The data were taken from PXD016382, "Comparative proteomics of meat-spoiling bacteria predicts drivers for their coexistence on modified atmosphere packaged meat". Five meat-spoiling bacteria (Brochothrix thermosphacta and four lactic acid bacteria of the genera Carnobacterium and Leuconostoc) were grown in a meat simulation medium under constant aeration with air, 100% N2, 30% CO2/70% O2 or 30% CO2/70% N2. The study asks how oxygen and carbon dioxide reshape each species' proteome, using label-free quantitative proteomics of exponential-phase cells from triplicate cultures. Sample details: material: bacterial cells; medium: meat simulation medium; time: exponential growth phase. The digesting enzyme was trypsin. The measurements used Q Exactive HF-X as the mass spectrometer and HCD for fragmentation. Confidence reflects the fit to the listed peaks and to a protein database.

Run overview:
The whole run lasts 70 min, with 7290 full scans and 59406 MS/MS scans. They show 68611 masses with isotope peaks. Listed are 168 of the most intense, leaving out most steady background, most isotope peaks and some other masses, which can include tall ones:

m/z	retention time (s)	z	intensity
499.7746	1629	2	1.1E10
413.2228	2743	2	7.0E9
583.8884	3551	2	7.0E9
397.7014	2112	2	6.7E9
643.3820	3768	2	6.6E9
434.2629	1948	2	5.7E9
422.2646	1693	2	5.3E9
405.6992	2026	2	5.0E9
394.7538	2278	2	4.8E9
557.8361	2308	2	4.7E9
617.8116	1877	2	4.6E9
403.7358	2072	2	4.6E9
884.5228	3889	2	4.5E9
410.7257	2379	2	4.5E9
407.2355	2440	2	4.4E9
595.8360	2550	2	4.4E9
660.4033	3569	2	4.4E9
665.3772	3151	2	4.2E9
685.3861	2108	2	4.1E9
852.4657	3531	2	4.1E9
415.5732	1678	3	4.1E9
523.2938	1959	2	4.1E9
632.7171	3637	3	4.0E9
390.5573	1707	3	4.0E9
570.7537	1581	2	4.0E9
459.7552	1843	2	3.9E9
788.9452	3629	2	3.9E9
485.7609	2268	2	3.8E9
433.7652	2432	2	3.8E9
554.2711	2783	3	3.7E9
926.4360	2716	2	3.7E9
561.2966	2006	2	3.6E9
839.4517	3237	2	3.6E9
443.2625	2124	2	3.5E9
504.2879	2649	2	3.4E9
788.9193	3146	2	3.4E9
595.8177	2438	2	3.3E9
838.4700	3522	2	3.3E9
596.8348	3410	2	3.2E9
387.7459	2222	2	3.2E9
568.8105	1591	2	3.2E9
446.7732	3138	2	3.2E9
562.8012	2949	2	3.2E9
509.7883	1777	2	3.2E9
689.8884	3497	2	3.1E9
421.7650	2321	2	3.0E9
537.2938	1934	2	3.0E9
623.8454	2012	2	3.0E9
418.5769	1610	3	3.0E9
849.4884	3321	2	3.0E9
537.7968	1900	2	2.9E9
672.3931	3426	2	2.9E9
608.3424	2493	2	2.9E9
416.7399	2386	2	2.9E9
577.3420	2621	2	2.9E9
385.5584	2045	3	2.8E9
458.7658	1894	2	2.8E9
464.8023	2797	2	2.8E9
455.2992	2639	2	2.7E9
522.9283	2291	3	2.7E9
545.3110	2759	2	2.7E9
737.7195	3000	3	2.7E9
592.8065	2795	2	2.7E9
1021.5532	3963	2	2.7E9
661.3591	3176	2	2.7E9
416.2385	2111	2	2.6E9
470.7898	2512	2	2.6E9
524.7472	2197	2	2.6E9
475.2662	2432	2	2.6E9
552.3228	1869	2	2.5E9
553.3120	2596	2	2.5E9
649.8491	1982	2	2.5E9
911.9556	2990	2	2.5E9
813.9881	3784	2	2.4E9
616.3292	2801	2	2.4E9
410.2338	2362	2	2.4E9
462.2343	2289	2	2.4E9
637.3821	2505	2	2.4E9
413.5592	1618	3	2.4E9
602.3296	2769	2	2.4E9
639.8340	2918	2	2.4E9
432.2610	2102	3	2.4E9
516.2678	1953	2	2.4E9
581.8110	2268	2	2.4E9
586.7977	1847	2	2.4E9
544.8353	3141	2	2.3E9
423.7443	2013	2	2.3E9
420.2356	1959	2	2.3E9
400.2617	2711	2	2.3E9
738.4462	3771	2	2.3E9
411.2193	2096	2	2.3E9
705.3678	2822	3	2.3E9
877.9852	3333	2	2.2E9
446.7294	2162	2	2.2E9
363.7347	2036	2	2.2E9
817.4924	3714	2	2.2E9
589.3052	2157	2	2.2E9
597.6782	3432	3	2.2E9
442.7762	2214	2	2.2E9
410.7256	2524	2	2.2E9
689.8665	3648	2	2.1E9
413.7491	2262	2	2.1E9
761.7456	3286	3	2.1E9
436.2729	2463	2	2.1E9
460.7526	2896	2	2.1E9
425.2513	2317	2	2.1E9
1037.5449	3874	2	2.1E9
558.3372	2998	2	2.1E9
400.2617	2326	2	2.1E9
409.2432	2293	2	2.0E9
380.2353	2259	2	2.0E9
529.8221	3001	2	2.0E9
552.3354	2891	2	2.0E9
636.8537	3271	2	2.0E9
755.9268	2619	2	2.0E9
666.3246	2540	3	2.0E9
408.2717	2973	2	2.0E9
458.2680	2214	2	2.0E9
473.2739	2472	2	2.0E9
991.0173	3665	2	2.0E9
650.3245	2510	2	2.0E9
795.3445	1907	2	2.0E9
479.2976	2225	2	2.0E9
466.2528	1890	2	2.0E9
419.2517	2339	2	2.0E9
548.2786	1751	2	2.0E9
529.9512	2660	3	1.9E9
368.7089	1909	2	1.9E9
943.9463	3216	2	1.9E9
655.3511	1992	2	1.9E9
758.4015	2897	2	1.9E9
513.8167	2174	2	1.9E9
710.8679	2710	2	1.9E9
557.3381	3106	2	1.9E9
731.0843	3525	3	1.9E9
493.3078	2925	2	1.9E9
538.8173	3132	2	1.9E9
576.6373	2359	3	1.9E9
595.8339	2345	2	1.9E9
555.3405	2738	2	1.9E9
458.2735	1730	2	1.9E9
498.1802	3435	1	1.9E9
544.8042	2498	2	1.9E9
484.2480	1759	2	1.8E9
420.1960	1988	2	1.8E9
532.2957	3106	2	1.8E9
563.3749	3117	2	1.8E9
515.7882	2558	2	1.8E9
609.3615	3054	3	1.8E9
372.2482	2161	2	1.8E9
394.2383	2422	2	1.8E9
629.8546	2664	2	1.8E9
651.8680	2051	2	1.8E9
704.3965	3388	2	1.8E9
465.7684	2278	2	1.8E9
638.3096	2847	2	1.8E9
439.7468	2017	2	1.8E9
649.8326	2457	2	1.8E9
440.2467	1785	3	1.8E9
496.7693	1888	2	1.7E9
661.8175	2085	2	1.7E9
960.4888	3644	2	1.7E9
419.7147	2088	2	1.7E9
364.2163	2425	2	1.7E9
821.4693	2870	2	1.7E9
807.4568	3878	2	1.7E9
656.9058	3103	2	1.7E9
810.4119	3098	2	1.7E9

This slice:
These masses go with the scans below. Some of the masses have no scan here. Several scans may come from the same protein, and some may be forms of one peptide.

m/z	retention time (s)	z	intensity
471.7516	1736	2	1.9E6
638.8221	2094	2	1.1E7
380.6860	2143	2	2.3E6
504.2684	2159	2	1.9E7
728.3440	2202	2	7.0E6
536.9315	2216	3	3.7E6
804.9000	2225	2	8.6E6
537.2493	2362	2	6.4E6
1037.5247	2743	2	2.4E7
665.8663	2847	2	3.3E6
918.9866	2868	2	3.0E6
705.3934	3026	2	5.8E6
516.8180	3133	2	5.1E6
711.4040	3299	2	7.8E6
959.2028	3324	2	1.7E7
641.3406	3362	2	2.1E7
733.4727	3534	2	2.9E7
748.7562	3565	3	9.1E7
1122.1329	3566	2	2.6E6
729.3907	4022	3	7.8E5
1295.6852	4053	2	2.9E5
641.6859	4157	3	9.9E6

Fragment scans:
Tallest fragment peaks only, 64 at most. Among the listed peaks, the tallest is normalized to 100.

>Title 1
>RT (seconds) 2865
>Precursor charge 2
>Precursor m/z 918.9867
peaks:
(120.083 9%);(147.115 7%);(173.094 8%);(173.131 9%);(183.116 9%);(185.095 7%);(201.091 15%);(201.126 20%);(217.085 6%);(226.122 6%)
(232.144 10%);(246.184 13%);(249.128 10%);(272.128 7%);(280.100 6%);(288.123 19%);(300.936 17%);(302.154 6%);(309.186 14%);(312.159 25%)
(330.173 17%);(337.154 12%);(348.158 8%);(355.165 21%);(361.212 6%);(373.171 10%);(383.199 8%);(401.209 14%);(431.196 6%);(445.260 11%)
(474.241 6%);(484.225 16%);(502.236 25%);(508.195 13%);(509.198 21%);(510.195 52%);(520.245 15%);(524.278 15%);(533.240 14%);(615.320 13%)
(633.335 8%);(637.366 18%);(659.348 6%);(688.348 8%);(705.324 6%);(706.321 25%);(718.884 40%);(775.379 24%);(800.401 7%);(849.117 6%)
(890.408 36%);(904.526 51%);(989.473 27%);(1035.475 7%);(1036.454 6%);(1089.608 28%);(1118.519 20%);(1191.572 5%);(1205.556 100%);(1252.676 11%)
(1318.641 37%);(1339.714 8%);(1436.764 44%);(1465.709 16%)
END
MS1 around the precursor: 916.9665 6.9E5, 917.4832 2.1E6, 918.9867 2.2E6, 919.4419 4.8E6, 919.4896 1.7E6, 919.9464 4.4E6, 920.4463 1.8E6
Candidate sequences:
1. LSEAPSYGQPAVIYDVK (prob. 99%)
Assigned peaks: y8 (904.53), y13 (1436.76), y13++ (718.88), y10 (1089.61), b3-H2O (312.16), b2 (201.13), int SEA (288.12), y5 (637.37), b3 (330.17), y4 (524.28), int PSYGQ (533.24), b4 (401.21), y2 (246.18), y11 (1252.68), b2-H2O (183.12), a2 (173.13), int PSY (348.16), y12 (1339.71), b4-H2O (383.20), y1 (147.12), y3 (361.21), int PAVIYD (659.35)
Likely co-fragmented peptide: EAATFISEVDSNEGGVGR (2+), giving b2 (201.09), y2 (232.14), b3 (272.13), y5 (445.26), b5 (520.25), b6 (633.34), y7 (688.35), y8 (775.38), y9 (890.41), y10 (989.47), y11 (1118.52), y12 (1205.56), y13 (1318.64), y14 (1465.71)

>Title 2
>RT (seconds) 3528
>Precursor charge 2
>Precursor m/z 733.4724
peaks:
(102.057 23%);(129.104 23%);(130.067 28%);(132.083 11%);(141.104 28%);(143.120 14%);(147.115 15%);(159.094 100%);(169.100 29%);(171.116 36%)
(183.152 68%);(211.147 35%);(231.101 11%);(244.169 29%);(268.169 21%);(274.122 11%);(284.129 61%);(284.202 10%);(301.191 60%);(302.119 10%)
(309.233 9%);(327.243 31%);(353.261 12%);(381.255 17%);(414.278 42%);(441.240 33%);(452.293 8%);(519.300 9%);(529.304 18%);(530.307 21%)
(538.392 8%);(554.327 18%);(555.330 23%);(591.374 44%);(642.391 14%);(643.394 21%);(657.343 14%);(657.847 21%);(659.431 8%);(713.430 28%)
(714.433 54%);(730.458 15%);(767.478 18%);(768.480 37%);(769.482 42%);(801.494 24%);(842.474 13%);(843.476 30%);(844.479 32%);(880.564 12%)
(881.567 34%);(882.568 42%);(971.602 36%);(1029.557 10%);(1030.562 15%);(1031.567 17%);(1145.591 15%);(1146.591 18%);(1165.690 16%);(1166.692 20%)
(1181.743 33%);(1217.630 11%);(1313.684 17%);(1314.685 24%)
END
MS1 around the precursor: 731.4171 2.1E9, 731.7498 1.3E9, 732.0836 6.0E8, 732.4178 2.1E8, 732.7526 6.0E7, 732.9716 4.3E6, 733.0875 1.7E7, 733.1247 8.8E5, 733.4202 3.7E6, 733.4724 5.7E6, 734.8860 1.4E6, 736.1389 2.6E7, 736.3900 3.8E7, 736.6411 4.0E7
Candidate sequences:
1. AVIPLGLAASQIAIK via the M+1 peak (prob. 98%)
Assigned peaks: y7-NH3 13C (714.43), y12++ (591.37), b2 (171.12), y10 (971.60), y12 (1181.74), y7-NH3 (713.43), y8 (801.49), y1-H2O (129.10), y6-NH3 13C (643.39), b4 (381.26), y1 (147.12), y7 (730.46), y6-NH3 (642.39), a2 (143.12), a4 (353.26), b3 (284.20)

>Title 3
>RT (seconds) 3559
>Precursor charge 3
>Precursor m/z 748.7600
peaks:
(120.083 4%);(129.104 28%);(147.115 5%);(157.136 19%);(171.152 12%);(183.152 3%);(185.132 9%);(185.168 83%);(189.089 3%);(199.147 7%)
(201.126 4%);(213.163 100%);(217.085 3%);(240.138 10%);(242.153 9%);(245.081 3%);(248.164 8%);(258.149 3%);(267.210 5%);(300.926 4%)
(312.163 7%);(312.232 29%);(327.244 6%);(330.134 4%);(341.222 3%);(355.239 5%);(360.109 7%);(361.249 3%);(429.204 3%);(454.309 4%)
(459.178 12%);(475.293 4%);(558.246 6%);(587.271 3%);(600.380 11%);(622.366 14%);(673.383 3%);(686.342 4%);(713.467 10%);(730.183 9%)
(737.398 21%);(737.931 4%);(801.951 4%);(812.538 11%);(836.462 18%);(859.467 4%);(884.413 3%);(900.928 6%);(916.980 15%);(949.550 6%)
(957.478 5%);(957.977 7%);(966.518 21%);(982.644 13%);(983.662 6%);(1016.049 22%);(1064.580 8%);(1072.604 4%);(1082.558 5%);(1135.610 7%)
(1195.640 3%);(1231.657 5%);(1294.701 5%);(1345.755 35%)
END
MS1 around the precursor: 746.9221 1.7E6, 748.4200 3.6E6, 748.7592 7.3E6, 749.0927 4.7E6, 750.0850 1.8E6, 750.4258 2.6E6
Candidate sequences:
1. VLVVDDEKPIADIVDFNLTK via the M+1 peak (prob. 99%)
Assigned peaks: b2 (213.16), a2 (185.17), y12 (1345.76), b3 (312.23), y1-H2O (129.10), y18++ (1016.05), y17++ (966.52), y6 (737.40), int IA-CO (157.14), y7 (836.46), y16++ (916.98), y5 (622.37), int VV-CO (171.15), int VDDE (459.18), int EK-H2O (240.14), int IA (185.13), y2 (248.16), y9 (1064.58), y10 (1135.61), int VV (199.15), int DDE (360.11), y8 (949.55), y1 (147.12), b12 (1294.70), imm F (120.08), y14++ (801.95), y19++ (1072.60), y4 (475.29), y15++ (859.47), int VDD (330.13), int DE-CO (217.09), int EK (258.15), y3 (361.25), int DE (245.08), y12++ (673.38), int VVDD (429.20)

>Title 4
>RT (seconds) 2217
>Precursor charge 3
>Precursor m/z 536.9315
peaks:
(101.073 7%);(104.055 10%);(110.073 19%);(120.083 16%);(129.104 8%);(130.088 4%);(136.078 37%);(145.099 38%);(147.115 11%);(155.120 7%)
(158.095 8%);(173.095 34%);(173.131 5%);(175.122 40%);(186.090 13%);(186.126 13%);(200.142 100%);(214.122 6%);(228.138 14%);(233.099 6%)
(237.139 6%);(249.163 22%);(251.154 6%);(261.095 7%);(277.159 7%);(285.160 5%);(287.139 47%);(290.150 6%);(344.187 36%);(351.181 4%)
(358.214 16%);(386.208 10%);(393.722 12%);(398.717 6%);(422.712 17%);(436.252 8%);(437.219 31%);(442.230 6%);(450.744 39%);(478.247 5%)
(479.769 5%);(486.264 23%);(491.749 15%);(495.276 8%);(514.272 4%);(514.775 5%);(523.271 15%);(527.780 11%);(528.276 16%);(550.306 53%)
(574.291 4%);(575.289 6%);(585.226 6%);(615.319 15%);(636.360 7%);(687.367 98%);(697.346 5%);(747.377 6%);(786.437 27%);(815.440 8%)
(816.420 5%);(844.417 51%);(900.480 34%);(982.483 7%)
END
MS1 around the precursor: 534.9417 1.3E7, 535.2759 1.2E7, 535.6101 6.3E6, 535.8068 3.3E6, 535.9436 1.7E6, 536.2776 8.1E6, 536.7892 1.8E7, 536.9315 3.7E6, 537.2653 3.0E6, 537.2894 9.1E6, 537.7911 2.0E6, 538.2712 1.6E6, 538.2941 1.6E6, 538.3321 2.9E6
Candidate sequences:
1. YLMEEQSITTHEK (prob. 90%)
Assigned peaks: imm Y (136.08), a2 (249.16), imm H (110.07), y5 (615.32), y1 (147.12), imm M (104.06), y1-H2O (129.10), y7 (815.44), b2 (277.16), imm Q (101.07), y4 (514.27), y1-NH3 (130.09)
Likely co-fragmented peptide: TANVHIFDR (2+), giving b2 (173.10), y1 (175.12), b3 (287.14), y2 (290.15), b4 (386.21), y3 (437.22), b5 (523.27), y4 (550.31), b6 (636.36), y5 (687.37), y6 (786.44), y7 (900.48)

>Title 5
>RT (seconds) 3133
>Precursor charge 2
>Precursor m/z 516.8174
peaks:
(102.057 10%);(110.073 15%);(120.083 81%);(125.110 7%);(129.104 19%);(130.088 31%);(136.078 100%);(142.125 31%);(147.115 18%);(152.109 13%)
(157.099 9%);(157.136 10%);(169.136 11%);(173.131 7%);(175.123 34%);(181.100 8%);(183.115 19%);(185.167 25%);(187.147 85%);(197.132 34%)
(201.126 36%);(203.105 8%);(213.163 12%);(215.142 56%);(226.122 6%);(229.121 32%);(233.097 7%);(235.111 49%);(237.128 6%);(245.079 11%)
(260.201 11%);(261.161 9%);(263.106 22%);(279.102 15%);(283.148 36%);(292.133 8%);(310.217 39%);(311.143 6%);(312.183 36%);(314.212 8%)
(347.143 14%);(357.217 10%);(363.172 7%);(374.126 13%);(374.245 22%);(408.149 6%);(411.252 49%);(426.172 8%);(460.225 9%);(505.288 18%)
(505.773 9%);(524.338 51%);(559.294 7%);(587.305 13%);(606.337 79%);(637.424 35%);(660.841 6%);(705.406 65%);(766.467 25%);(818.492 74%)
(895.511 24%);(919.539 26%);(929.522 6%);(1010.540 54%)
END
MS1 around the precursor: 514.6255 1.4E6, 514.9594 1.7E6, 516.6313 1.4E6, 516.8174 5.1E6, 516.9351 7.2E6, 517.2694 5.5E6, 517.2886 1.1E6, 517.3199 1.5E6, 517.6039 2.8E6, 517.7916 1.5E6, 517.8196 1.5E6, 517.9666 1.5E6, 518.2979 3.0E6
Candidate sequences:
1. LTLVTMNLK (prob. 99%)
Assigned peaks: a2 (187.15), y5 (606.34), y7 (818.49), y6 (705.41), b2 (215.14), b3-H2O (310.22), b2-H2O (197.13), y1-NH3 (130.09), y8 (919.54), y3 (374.25), y1-H2O (129.10), y4 (505.29), y1 (147.12), int TMN (347.14), y2 (260.20), y3-NH3 (357.22), int TMNL (460.23), int TLV (314.21)
Likely co-fragmented peptide: IDFYDEELLVHR (3+), giving y1 (175.12), b2 (229.12), y2 (312.18), y3 (411.25), y4 (524.34), y5 (637.42), y6 (766.47), y7 (895.51), y8 (1010.54)

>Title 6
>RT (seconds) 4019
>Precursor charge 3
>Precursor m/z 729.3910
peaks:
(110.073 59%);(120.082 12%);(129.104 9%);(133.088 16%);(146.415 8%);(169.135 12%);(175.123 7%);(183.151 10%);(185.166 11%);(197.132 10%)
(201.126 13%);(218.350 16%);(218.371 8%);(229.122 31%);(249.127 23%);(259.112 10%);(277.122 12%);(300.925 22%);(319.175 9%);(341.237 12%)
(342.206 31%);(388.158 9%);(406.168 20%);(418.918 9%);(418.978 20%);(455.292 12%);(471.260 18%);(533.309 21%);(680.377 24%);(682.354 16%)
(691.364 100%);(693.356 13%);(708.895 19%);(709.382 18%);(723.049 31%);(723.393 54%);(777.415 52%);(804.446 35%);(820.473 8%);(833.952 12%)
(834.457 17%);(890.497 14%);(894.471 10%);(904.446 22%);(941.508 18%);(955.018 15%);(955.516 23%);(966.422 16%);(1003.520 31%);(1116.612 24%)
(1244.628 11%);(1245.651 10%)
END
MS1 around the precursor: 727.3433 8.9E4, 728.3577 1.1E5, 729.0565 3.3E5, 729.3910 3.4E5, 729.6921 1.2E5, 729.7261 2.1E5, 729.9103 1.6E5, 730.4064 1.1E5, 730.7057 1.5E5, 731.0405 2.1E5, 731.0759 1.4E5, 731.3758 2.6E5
Candidate sequences:
1. EFELLHYLAQHIGQVMTR via the M+1 peak (prob. 90%)
Assigned peaks: y6 (691.36), imm H (110.07), y13++ (777.42), y7 (804.45), p-H2O+++ (723.05), y16++ 13C (955.52), a2 (249.13), b3 (406.17), y8++ (471.26), y8 (941.51), y14++ 13C (834.46), b11-H2O++ (682.35), y16++ (955.02), y15++ (890.50), y14++ (833.95), b2 (277.12), imm F (120.08), b10 (1244.63), b2-H2O (259.11), b3-H2O (388.16), y1 (175.12)

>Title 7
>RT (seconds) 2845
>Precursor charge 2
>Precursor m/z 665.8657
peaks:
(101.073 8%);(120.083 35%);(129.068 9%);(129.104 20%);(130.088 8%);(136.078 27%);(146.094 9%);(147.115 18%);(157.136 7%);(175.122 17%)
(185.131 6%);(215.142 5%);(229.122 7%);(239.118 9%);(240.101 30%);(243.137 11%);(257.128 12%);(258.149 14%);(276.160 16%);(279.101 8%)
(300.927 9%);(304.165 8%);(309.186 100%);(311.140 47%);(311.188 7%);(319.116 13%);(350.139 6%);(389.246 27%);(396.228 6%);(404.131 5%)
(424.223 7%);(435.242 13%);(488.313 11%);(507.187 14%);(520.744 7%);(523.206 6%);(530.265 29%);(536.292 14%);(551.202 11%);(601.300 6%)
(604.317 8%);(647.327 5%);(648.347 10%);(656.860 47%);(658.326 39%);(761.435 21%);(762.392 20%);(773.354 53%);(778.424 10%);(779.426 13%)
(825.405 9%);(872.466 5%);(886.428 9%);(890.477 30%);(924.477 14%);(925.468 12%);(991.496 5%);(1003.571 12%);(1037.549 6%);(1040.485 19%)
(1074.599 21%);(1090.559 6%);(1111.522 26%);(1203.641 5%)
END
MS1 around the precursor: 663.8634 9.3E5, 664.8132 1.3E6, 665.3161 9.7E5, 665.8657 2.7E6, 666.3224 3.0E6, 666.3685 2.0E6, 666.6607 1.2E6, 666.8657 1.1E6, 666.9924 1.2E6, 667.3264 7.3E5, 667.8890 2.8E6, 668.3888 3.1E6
Candidate sequences:
1. QQALEC(+57.02)LVIEK (prob. 99%)
Assigned peaks: b3-NH3 (311.14), p-H2O++ (656.86), b2-NH3 (240.10), y7 (890.48), y3 (389.25), y6 (761.44), y9 (1074.60), y1-H2O (129.10), y1 (147.12), y2 (276.16), b8-H2O (924.48), y2-H2O (258.15), b8-NH3 (925.47), b2 (257.13), y8 (1003.57), y4 (488.31), b7-H2O (825.41), b2-H2O (239.12), y1-NH3 (130.09), a1 (101.07), b4-NH3 (424.22), y7-H2O (872.47)
Likely co-fragmented peptide: KGFAEASAYDAIDGAPEER (3+), giving y1 (175.12), y2 (304.17), y4 (530.27), y5 (601.30), b6 (604.32), y6 (658.33), b8 (762.39), y7 (773.35), b10 (1040.49), b11 (1111.52)

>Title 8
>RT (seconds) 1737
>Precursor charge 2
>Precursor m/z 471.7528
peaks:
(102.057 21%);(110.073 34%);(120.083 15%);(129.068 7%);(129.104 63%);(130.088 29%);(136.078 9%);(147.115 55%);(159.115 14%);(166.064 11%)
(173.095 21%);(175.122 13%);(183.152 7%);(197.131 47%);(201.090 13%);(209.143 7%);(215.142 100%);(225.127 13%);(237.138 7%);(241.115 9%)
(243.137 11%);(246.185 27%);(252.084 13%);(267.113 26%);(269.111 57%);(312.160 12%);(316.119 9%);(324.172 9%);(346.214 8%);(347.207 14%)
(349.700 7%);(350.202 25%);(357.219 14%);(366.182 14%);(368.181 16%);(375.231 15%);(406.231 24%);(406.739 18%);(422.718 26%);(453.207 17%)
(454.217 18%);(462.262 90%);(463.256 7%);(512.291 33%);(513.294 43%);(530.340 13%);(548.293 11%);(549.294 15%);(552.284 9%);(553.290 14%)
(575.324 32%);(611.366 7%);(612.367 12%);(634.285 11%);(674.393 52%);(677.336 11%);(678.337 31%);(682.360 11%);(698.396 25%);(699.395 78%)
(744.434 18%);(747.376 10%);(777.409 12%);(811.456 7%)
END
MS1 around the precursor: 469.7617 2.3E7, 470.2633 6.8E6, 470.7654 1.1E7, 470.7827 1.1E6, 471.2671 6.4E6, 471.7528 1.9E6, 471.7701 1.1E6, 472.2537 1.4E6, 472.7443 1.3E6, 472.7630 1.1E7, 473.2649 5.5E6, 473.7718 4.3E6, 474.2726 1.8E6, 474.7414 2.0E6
Candidate sequences:
1. MHVIDTAR (prob. 80%)
2. anything else (prob. 20%)
Assigned peaks: b2 (269.11), y6 (674.39), imm H (110.07), y5 (575.32), y7++ (406.23), b3 (368.18), y3 (347.21), y1 (175.12), a2 (241.12), y7 (811.46), b4-H2O (463.26)

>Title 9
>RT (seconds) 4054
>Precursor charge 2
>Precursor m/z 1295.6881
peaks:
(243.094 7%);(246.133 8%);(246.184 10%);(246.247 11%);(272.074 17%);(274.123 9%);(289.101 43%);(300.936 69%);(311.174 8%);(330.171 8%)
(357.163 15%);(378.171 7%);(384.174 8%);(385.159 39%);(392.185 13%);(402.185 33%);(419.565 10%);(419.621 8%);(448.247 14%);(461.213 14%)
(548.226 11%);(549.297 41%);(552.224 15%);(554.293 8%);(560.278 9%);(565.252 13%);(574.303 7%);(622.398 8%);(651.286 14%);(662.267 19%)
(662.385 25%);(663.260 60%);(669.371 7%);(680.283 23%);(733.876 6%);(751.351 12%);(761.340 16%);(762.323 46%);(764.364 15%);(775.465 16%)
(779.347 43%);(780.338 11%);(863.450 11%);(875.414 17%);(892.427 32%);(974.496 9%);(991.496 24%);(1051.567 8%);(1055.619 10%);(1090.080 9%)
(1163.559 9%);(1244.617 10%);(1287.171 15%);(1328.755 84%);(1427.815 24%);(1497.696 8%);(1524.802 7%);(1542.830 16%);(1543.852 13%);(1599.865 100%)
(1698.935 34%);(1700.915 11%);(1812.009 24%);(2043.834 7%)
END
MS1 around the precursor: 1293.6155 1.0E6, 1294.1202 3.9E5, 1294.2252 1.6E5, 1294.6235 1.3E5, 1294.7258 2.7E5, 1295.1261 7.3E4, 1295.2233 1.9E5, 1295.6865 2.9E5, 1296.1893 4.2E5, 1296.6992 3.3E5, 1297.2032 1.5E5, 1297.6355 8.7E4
Candidate sequences:
1. QC(+57.02)IYDVLVGDVPLEDVIITSDVK (prob. 99%)
Assigned peaks: y15 (1599.87), y12 (1328.76), b5-NH3 (663.26), b6-NH3 (762.32), b2 (289.10), b6 (779.35), y5 (549.30), b3-NH3 (385.16), y16 (1698.94), b3 (402.19), b7 (892.43), y6 (662.39), y13 (1427.82), b8 (991.50), y17 (1812.01), b5 (680.28), b5-H2O (662.27), b7-NH3 (875.41), b2-NH3 (272.07), y7 (775.47), b6-H2O (761.34), y14 (1542.83), p-NH3++ (1287.17), y4 (448.25), int IYD (392.19), b4 (565.25), a6 (751.35), b4-NH3 (548.23), y2 (246.18), b11-H2O (1244.62), int C(+57.02)I (274.12), b10 (1163.56), b3-H2O (384.17), y14-H2O (1524.80), int YDV (378.17)

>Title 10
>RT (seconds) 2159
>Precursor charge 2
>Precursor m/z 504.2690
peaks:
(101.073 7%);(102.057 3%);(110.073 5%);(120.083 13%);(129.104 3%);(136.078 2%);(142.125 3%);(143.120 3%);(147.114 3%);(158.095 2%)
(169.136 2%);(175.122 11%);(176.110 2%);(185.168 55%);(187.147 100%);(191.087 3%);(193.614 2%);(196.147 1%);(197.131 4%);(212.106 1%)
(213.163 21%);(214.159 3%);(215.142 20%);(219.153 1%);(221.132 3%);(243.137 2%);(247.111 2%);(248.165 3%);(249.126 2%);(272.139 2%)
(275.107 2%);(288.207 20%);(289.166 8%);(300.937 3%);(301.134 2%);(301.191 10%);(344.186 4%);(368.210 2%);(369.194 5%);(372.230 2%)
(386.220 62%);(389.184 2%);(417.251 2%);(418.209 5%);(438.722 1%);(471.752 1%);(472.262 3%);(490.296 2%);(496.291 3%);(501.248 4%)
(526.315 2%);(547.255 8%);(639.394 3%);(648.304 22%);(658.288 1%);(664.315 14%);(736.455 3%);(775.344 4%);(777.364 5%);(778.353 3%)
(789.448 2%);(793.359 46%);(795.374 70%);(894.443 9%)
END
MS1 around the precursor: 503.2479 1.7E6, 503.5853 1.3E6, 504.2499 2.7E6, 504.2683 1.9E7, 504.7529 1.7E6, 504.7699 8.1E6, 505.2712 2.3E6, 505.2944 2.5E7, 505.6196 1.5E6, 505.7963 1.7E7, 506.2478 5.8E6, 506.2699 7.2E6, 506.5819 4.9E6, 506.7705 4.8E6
Candidate sequences:
1. IVFTEENR (prob. 99%)
Assigned peaks: y6 (795.37), a2 (185.17), y5 (648.30), b2 (213.16), imm F (120.08), y1 (175.12), y7 (894.44), y4 (547.26), y2 (289.17), y6-H2O (777.36), y3 (418.21), y6-NH3 (778.35), imm E (102.06), y6-H2O++ (389.18), y2-NH3 (272.14), y1-NH3 (158.10), y7-H2O++ (438.72)

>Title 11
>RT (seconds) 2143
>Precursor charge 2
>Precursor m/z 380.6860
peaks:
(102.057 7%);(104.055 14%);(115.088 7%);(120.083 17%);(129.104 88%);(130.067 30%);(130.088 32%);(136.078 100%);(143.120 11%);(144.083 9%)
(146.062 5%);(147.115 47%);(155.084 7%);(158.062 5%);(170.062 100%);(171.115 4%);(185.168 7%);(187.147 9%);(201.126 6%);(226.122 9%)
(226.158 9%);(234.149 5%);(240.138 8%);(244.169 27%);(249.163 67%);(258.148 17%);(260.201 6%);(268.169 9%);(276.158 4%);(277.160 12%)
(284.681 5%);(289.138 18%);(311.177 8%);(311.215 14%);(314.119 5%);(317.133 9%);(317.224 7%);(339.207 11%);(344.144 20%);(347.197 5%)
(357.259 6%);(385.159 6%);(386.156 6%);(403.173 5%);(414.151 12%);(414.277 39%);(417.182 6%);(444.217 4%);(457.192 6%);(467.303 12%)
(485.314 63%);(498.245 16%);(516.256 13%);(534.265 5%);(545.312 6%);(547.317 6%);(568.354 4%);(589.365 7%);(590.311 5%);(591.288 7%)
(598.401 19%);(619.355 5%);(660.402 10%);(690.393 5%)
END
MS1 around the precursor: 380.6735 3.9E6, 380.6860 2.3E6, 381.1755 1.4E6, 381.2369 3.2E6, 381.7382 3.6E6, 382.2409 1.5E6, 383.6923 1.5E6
Candidate sequences: unknown

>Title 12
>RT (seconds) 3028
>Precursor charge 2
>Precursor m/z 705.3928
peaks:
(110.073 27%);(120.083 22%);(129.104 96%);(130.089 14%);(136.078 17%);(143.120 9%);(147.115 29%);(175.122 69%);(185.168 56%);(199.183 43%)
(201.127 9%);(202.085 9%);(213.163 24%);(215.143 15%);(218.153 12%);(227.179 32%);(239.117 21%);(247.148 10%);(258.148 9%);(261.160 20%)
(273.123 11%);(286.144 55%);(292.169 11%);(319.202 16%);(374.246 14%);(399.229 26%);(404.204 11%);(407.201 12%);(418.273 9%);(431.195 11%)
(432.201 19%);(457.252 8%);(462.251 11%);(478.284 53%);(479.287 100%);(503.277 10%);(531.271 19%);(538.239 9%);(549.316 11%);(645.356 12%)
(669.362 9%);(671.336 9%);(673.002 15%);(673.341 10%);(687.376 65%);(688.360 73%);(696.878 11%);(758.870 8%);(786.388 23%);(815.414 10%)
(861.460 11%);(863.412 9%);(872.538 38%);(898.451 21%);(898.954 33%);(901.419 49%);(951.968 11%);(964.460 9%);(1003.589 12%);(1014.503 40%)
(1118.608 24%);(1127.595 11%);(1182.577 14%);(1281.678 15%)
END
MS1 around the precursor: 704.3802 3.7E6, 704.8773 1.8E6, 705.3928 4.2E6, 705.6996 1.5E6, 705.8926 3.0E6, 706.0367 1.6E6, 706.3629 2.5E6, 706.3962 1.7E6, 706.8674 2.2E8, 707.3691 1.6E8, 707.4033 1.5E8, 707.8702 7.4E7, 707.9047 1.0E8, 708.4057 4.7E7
Candidate sequences:
1. KYDMPIIMVTAK (prob. 99%)
Assigned peaks: y1-H2O (129.10), y8 (872.54), y1 (147.12), y10 (1118.61), imm Y (136.08), y3 (319.20), y11 (1281.68), y1-NH3 (130.09), y2 (218.15), b3 (407.20), y9 (1003.59), p-NH3++ (696.88), y5 (549.32), b2 (292.17), b7 (861.46), b4 (538.24), y2-NH3 (201.13), y4 (418.27)

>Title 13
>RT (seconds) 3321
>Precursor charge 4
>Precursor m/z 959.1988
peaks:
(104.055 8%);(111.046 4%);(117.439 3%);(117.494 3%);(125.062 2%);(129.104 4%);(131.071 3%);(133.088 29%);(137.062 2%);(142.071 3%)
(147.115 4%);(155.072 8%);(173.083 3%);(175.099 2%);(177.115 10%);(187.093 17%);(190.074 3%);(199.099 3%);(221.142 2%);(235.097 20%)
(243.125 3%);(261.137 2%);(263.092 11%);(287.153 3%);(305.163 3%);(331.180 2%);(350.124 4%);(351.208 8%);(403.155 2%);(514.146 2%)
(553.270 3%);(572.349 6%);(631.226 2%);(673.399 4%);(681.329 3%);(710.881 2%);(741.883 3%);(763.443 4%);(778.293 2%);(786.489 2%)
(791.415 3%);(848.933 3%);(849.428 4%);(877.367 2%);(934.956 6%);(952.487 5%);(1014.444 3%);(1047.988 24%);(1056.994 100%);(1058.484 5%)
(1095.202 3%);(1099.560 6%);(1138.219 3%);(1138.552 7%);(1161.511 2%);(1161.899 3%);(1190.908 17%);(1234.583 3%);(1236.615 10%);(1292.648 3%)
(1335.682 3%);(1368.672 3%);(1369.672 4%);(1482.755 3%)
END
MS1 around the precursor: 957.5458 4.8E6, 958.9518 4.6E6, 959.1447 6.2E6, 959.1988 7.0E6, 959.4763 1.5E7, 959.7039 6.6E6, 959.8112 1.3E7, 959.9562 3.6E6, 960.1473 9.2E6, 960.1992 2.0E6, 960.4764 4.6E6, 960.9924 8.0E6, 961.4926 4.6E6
Candidate sequences: unidentified

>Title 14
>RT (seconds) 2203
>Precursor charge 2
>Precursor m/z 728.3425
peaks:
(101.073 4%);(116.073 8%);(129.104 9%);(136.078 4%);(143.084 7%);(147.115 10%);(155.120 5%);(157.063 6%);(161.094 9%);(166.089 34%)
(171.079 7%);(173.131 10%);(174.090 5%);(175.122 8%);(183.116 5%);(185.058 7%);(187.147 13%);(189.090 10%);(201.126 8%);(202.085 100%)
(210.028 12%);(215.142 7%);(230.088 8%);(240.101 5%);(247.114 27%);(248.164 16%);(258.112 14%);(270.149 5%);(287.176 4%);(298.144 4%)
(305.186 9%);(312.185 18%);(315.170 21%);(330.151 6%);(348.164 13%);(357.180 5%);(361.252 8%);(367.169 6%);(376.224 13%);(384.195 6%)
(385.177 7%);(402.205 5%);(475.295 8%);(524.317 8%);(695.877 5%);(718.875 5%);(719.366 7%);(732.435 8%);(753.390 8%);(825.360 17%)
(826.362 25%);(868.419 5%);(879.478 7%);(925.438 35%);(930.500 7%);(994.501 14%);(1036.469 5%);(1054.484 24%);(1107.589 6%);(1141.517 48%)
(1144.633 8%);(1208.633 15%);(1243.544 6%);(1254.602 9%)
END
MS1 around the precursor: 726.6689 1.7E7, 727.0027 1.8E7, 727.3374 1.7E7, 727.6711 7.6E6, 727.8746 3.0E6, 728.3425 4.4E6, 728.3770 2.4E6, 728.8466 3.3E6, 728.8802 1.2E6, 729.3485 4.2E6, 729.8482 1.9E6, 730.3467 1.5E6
Candidate sequences:
1. SNLSEGDNDYLTK (prob. 99%)
Assigned peaks: b2 (202.09), y10 (1141.52), y8 (925.44), y9 (1054.48), b3 (315.17), y2 (248.16), int LT-CO (187.15), y1 (147.12), int LS-CO (173.13), y11 (1254.60), y1-H2O (129.10), y4 (524.32), y6 (753.39), int LS (201.13), y3 (361.25), b2-NH3 (185.06), b4-NH3 (385.18), int LT (215.14), b4-H2O (384.20), int LS-H2O (183.12), y9-H2O (1036.47), y7 (868.42), a2 (174.09), b4 (402.21), imm Y (136.08), b3-NH3 (298.14), a3 (287.18)

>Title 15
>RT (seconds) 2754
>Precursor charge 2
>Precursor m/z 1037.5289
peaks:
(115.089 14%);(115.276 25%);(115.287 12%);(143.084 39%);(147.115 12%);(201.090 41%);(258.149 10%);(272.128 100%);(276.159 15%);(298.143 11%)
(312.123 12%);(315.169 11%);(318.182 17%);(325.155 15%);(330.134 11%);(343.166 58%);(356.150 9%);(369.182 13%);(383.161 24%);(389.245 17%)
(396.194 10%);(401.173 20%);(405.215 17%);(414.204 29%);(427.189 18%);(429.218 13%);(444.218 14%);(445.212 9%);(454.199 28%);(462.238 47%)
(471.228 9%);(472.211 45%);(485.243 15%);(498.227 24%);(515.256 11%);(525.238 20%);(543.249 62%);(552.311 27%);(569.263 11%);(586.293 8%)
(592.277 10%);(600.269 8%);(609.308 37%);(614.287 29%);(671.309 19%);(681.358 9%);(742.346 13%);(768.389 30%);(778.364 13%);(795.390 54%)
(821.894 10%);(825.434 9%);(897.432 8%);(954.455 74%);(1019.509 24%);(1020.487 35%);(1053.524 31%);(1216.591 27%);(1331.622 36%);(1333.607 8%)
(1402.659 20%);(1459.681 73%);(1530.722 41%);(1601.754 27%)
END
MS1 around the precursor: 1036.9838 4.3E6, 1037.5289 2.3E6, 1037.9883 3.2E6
Candidate sequences: unknown

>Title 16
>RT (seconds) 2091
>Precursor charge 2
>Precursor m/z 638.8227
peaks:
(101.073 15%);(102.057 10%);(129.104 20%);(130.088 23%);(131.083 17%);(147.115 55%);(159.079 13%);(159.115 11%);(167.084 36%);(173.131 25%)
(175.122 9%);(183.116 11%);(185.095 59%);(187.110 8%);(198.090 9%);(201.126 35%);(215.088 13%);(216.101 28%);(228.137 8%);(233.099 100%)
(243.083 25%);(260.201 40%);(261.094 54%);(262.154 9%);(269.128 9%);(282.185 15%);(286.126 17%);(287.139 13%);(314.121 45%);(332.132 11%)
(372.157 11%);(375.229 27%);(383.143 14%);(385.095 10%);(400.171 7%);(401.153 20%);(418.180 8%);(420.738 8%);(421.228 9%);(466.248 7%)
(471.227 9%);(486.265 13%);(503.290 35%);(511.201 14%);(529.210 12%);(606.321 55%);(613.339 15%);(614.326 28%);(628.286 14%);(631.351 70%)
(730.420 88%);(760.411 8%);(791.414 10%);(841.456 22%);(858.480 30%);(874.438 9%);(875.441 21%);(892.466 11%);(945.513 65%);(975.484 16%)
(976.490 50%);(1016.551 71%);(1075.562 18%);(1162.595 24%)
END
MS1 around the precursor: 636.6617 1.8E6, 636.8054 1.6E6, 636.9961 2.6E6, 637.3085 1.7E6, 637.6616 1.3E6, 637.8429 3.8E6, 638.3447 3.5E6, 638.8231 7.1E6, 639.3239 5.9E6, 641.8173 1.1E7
Candidate sequences:
1. EMASQVQQDIK (prob. 99%)
Assigned peaks: a2 (233.10), y6 (730.42), y9 (1016.55), y5 (631.35), y8 (945.51), y1 (147.12), b2 (261.09), b3-H2O (314.12), y2 (260.20), y4 (503.29), y7 (858.48), y5-NH3 (614.33), int SQ (216.10), y3 (375.23), b2-H2O (243.08), y1-NH3 (130.09), y7-NH3 (841.46), y1-H2O (129.10), b4-H2O (401.15), int AS-CO (131.08), y5-H2O (613.34), imm Q (101.07), b6-H2O (628.29), int AS (159.08), int ASQ (287.14), y4-NH3 (486.27), b5-H2O (529.21), b3 (332.13), int QQD (372.16), a1 (102.06), int SQ-H2O (198.09), int VQQD (471.23), int ASQ-H2O (269.13), y7-NH3++ (421.23), y7-H2O++ (420.74), int QV (228.14), int MASQ (418.18)

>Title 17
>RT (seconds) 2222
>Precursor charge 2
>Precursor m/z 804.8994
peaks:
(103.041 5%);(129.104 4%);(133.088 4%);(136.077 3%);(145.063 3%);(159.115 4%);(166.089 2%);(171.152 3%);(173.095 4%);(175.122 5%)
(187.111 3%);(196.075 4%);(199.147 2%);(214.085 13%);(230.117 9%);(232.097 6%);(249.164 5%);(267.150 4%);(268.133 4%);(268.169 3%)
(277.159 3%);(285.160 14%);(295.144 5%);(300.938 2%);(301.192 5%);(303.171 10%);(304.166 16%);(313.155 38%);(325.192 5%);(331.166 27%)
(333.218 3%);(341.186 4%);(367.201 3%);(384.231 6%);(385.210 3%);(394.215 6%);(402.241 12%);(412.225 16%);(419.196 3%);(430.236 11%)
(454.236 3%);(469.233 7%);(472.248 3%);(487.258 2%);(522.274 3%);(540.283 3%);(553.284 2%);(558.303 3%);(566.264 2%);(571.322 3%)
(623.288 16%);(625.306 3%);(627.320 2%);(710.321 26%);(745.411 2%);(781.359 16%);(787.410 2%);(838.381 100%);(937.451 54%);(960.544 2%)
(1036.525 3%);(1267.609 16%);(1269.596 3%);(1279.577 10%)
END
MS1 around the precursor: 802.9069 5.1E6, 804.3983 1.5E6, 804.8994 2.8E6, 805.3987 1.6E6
Candidate sequences:
1. YLMEEQSITTHEK (prob. 60%)
2. anything else (prob. 40%)
Assigned peaks: a2 (249.16), y8++ (472.25), b2 (277.16), imm Y (136.08)

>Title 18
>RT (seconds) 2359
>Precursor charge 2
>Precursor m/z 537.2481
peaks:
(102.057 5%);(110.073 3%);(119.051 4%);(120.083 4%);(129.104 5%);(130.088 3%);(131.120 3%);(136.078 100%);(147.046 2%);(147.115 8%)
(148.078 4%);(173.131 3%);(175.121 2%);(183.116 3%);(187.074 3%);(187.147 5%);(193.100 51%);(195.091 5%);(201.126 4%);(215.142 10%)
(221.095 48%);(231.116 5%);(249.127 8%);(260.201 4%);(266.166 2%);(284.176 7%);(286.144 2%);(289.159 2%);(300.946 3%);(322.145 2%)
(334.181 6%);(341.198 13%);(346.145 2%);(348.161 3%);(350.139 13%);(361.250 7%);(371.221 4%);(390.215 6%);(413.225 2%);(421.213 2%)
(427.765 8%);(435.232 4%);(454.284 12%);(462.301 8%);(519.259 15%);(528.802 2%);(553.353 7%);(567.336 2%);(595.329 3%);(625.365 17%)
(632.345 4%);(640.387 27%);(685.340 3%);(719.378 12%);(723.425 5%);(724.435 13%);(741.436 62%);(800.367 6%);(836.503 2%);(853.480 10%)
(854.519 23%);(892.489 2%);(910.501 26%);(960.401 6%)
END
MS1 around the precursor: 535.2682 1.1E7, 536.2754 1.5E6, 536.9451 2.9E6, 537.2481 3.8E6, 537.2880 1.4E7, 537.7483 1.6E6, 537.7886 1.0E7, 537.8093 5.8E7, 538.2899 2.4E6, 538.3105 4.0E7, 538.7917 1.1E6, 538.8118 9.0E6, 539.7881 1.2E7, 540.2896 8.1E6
Candidate sequences:
1. IC(+57.02)DEYFAR (prob. 45%)
2. anything else (prob. 55%)
Assigned peaks: imm Y (136.08), y6 (800.37), y7 (960.40), imm F (120.08), y5 (685.34), y1 (175.12)

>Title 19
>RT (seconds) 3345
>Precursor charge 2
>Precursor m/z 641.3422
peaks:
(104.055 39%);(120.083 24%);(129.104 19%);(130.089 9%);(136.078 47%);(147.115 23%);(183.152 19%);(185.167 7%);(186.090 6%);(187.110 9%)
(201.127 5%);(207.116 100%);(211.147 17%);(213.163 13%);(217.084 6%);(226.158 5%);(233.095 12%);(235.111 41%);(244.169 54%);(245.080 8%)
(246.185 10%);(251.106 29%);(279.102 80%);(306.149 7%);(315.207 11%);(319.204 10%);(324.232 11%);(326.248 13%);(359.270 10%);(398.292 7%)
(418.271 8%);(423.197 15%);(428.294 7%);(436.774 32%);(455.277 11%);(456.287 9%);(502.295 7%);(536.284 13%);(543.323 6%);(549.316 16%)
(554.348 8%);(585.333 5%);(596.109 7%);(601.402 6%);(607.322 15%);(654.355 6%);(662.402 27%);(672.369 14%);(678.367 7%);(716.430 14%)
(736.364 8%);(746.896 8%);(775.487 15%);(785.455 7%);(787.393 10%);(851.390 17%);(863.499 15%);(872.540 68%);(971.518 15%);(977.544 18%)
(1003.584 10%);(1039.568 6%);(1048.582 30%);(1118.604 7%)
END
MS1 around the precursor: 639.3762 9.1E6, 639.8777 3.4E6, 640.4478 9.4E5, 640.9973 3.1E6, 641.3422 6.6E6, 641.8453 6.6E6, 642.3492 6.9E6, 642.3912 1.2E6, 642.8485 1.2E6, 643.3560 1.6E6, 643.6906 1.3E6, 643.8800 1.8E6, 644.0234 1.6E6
Against scan 12, this peptide measures about 128.10 Da lighter. Shared peaks include that scan's y1, y3, y4, y5, y8, y9 and y10. Shifted by that mass: that scan's b3 to 279.10 (b2 here).
Candidate sequences:
1. YDMPIIMVTAK (prob. 99%)
Assigned peaks: b2 (279.10), y8 (872.54), imm Y (136.08), imm M (104.06), y8++ (436.77), a2 (251.11), y6 (662.40), y1 (147.12), y1-H2O (129.10), y5 (549.32), y7 (775.49), int MPII (455.28), int PII (324.23), y3 (319.20), y9 (1003.58), y1-NH3 (130.09), int PIIMV (554.35), y4 (418.27), y10 (1118.60), y9++ (502.30), y2-NH3 (201.13)
Likely co-fragmented peptide: DKLVESIADVDEAIM(+15.99)EK (3+), giving y3 (423.20), b4 (456.29), y4 (536.28), b5 (585.33), y5 (607.32), b6 (672.37), y6 (736.36), b7 (785.46), y7 (851.39), b9 (971.52)

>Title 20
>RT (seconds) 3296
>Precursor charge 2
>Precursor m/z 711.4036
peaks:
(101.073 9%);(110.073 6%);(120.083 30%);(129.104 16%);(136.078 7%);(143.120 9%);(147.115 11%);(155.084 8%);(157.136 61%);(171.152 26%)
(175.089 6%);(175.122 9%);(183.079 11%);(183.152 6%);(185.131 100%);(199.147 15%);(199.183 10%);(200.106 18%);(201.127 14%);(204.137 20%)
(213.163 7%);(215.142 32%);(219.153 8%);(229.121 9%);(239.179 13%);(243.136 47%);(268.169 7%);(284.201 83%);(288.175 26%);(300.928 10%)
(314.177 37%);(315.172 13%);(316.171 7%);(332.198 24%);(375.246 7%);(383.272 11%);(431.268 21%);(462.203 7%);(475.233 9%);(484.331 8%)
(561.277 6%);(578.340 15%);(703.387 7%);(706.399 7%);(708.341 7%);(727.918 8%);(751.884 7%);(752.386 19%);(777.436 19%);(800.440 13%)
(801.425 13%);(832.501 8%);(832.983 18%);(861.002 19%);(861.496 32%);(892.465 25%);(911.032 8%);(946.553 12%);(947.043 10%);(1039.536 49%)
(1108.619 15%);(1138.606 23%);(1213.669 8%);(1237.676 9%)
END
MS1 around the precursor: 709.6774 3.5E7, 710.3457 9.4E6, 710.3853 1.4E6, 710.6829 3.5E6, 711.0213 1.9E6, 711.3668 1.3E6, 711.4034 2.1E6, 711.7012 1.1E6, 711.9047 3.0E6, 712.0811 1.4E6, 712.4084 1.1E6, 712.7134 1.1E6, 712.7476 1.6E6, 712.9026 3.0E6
Candidate sequences:
1. AIVVFDAQFVQGK (prob. 99%)
Assigned peaks: b2 (185.13), b3 (284.20), a2 (157.14), y9 (1039.54), imm F (120.08), int VV-CO (171.15), y8 (892.47), y3 (332.20), y10 (1138.61), y4 (431.27), y2 (204.14), y7 (777.44), int AQ (200.11), y1-H2O (129.10), int VV (199.15), y5 (578.34), y3-NH3 (315.17), y1 (147.12), b4 (383.27), y11 (1237.68), imm Q (101.07), y6 (706.40), int FDAQ (462.20), int IV (213.16)

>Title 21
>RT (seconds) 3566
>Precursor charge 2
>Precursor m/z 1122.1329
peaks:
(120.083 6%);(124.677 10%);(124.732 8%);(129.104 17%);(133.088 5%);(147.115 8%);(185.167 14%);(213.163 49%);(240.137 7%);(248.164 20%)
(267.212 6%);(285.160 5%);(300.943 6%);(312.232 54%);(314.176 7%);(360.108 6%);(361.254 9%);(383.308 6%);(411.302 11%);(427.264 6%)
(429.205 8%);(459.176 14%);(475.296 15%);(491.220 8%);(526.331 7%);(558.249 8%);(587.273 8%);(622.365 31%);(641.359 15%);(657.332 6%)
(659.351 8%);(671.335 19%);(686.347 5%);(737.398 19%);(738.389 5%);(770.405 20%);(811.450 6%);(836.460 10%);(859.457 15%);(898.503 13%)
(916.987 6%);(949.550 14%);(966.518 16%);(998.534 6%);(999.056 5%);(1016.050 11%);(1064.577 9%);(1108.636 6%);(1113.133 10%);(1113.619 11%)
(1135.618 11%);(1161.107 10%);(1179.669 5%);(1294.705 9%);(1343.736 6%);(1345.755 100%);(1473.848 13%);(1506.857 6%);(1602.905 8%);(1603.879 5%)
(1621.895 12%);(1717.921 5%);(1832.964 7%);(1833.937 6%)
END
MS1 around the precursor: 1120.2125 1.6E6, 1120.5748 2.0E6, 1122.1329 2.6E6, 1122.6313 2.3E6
Candidate sequences:
1. VLVVDDEKPIADIVDFNLTK (prob. 99%)
Assigned peaks: y12 (1345.76), b3 (312.23), b2 (213.16), y5 (622.37), b7 (770.41), y2 (248.16), y6 (737.40), y1-H2O (129.10), y17++ (966.52), b6 (641.36), y15++ (859.46), y4 (475.30), y8 (949.55), a2 (185.17), int VDDE (459.18), y13 (1473.85), b8 (898.50), b15 (1621.90), y10 (1135.62), y18++ (1016.05), p-NH3++ (1113.62), b4 (411.30), p-H2O++ (1113.13), y7 (836.46), y9 (1064.58), y3 (361.25), b12 (1294.71), y14 (1602.91), int VVDD (429.21), y1 (147.12), int VVD (314.18), b5 (526.33), y16 (1832.96), y16++ (916.99), b10 (1108.64), b14 (1506.86), b15++ (811.45), imm F (120.08), int LVVD (427.26), int DDE (360.11), a4 (383.31), y15 (1717.92), b11 (1179.67), b15-H2O (1603.88)

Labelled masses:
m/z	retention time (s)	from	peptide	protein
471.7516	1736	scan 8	MHVIDTAR (uncertain)	Putative TetR family transcriptional regulator (A0A1D2KRU2), if the peptide is right
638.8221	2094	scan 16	EMASQVQQDIK	Ribosome-dependent mRNA endonuclease (A0A1D2LCW6)
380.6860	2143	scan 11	unassigned	-
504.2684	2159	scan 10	IVFTEENR	Ribosome-dependent mRNA endonuclease (A0A1D2LCW6)
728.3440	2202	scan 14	SNLSEGDNDYLTK	Putative TetR family transcriptional regulator (A0A1D2KRU2)
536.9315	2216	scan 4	YLMEEQSITTHEK	Uncharacterized protein (A0A1D2L3L7)
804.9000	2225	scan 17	YLMEEQSITTHEK (uncertain)	Uncharacterized protein (A0A1D2L3L7), if the peptide is right
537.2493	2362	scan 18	IC(+57.02)DEYFAR (only a guess)	Uncharacterized protein (A0A1D2L3L7), if the peptide is right
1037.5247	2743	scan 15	unassigned	-
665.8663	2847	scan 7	QQALEC(+57.02)LVIEK	Uncharacterized protein (A0A1D2L3L7)
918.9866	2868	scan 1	LSEAPSYGQPAVIYDVK	Sporulation initiation inhibitor protein Soj (A0A1D2KG98)
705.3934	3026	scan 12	KYDMPIIMVTAK	walR
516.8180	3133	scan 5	LTLVTMNLK	Putative TetR family transcriptional regulator (A0A1D2KRU2)
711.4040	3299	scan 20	AIVVFDAQFVQGK	Ribosome-dependent mRNA endonuclease (A0A1D2LCW6)
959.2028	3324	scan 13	unassigned	-
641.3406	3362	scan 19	YDMPIIMVTAK	walR
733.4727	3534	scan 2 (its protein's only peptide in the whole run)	AVIPLGLAASQIAIK via the M+1 peak	kdpA (rests on one peptide)
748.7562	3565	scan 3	VLVVDDEKPIADIVDFNLTK via the M+1 peak	walR
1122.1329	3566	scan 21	VLVVDDEKPIADIVDFNLTK	walR
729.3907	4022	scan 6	EFELLHYLAQHIGQVMTR via the M+1 peak	walR
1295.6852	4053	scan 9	QC(+57.02)IYDVLVGDVPLEDVIITSDVK	Sporulation initiation inhibitor protein Soj (A0A1D2KG98)
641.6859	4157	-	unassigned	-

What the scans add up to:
- Scans 1 and 9: 2 peptides of Sporulation initiation inhibitor protein Soj (CNY62_05855, A0A1D2KG98). These scans cover residues 58-80 and 219-235 of its 253 residues.
- Scans 3, 6, 12, 19 and 21: 4 peptides of Transcriptional regulatory protein WalR (walR, A0A1D2KJT5). These scans cover residues 6-25, 72-83 and 163-180 of its 236 residues.
- Scans 4 and 7: 2 peptides of Uncharacterized protein (CNY62_05380, A0A1D2L3L7). These scans cover residues 224-234 and 273-285 of its 382 residues. Scans 17 and 18 may belong here too.
- Scans 5 and 14: 2 peptides of Putative TetR family transcriptional regulator (BTBSAS_140061, A0A1D2KRU2). These scans cover residues 218-226 and 233-245 of its 298 residues. Scan 8 may belong here too.
- Scans 10, 16 and 20: 3 peptides of Ribosome-dependent mRNA endonuclease (CNY62_06380, A0A1D2LCW6). These scans cover residues 49-61, 72-79 and 131-141 of its 173 residues.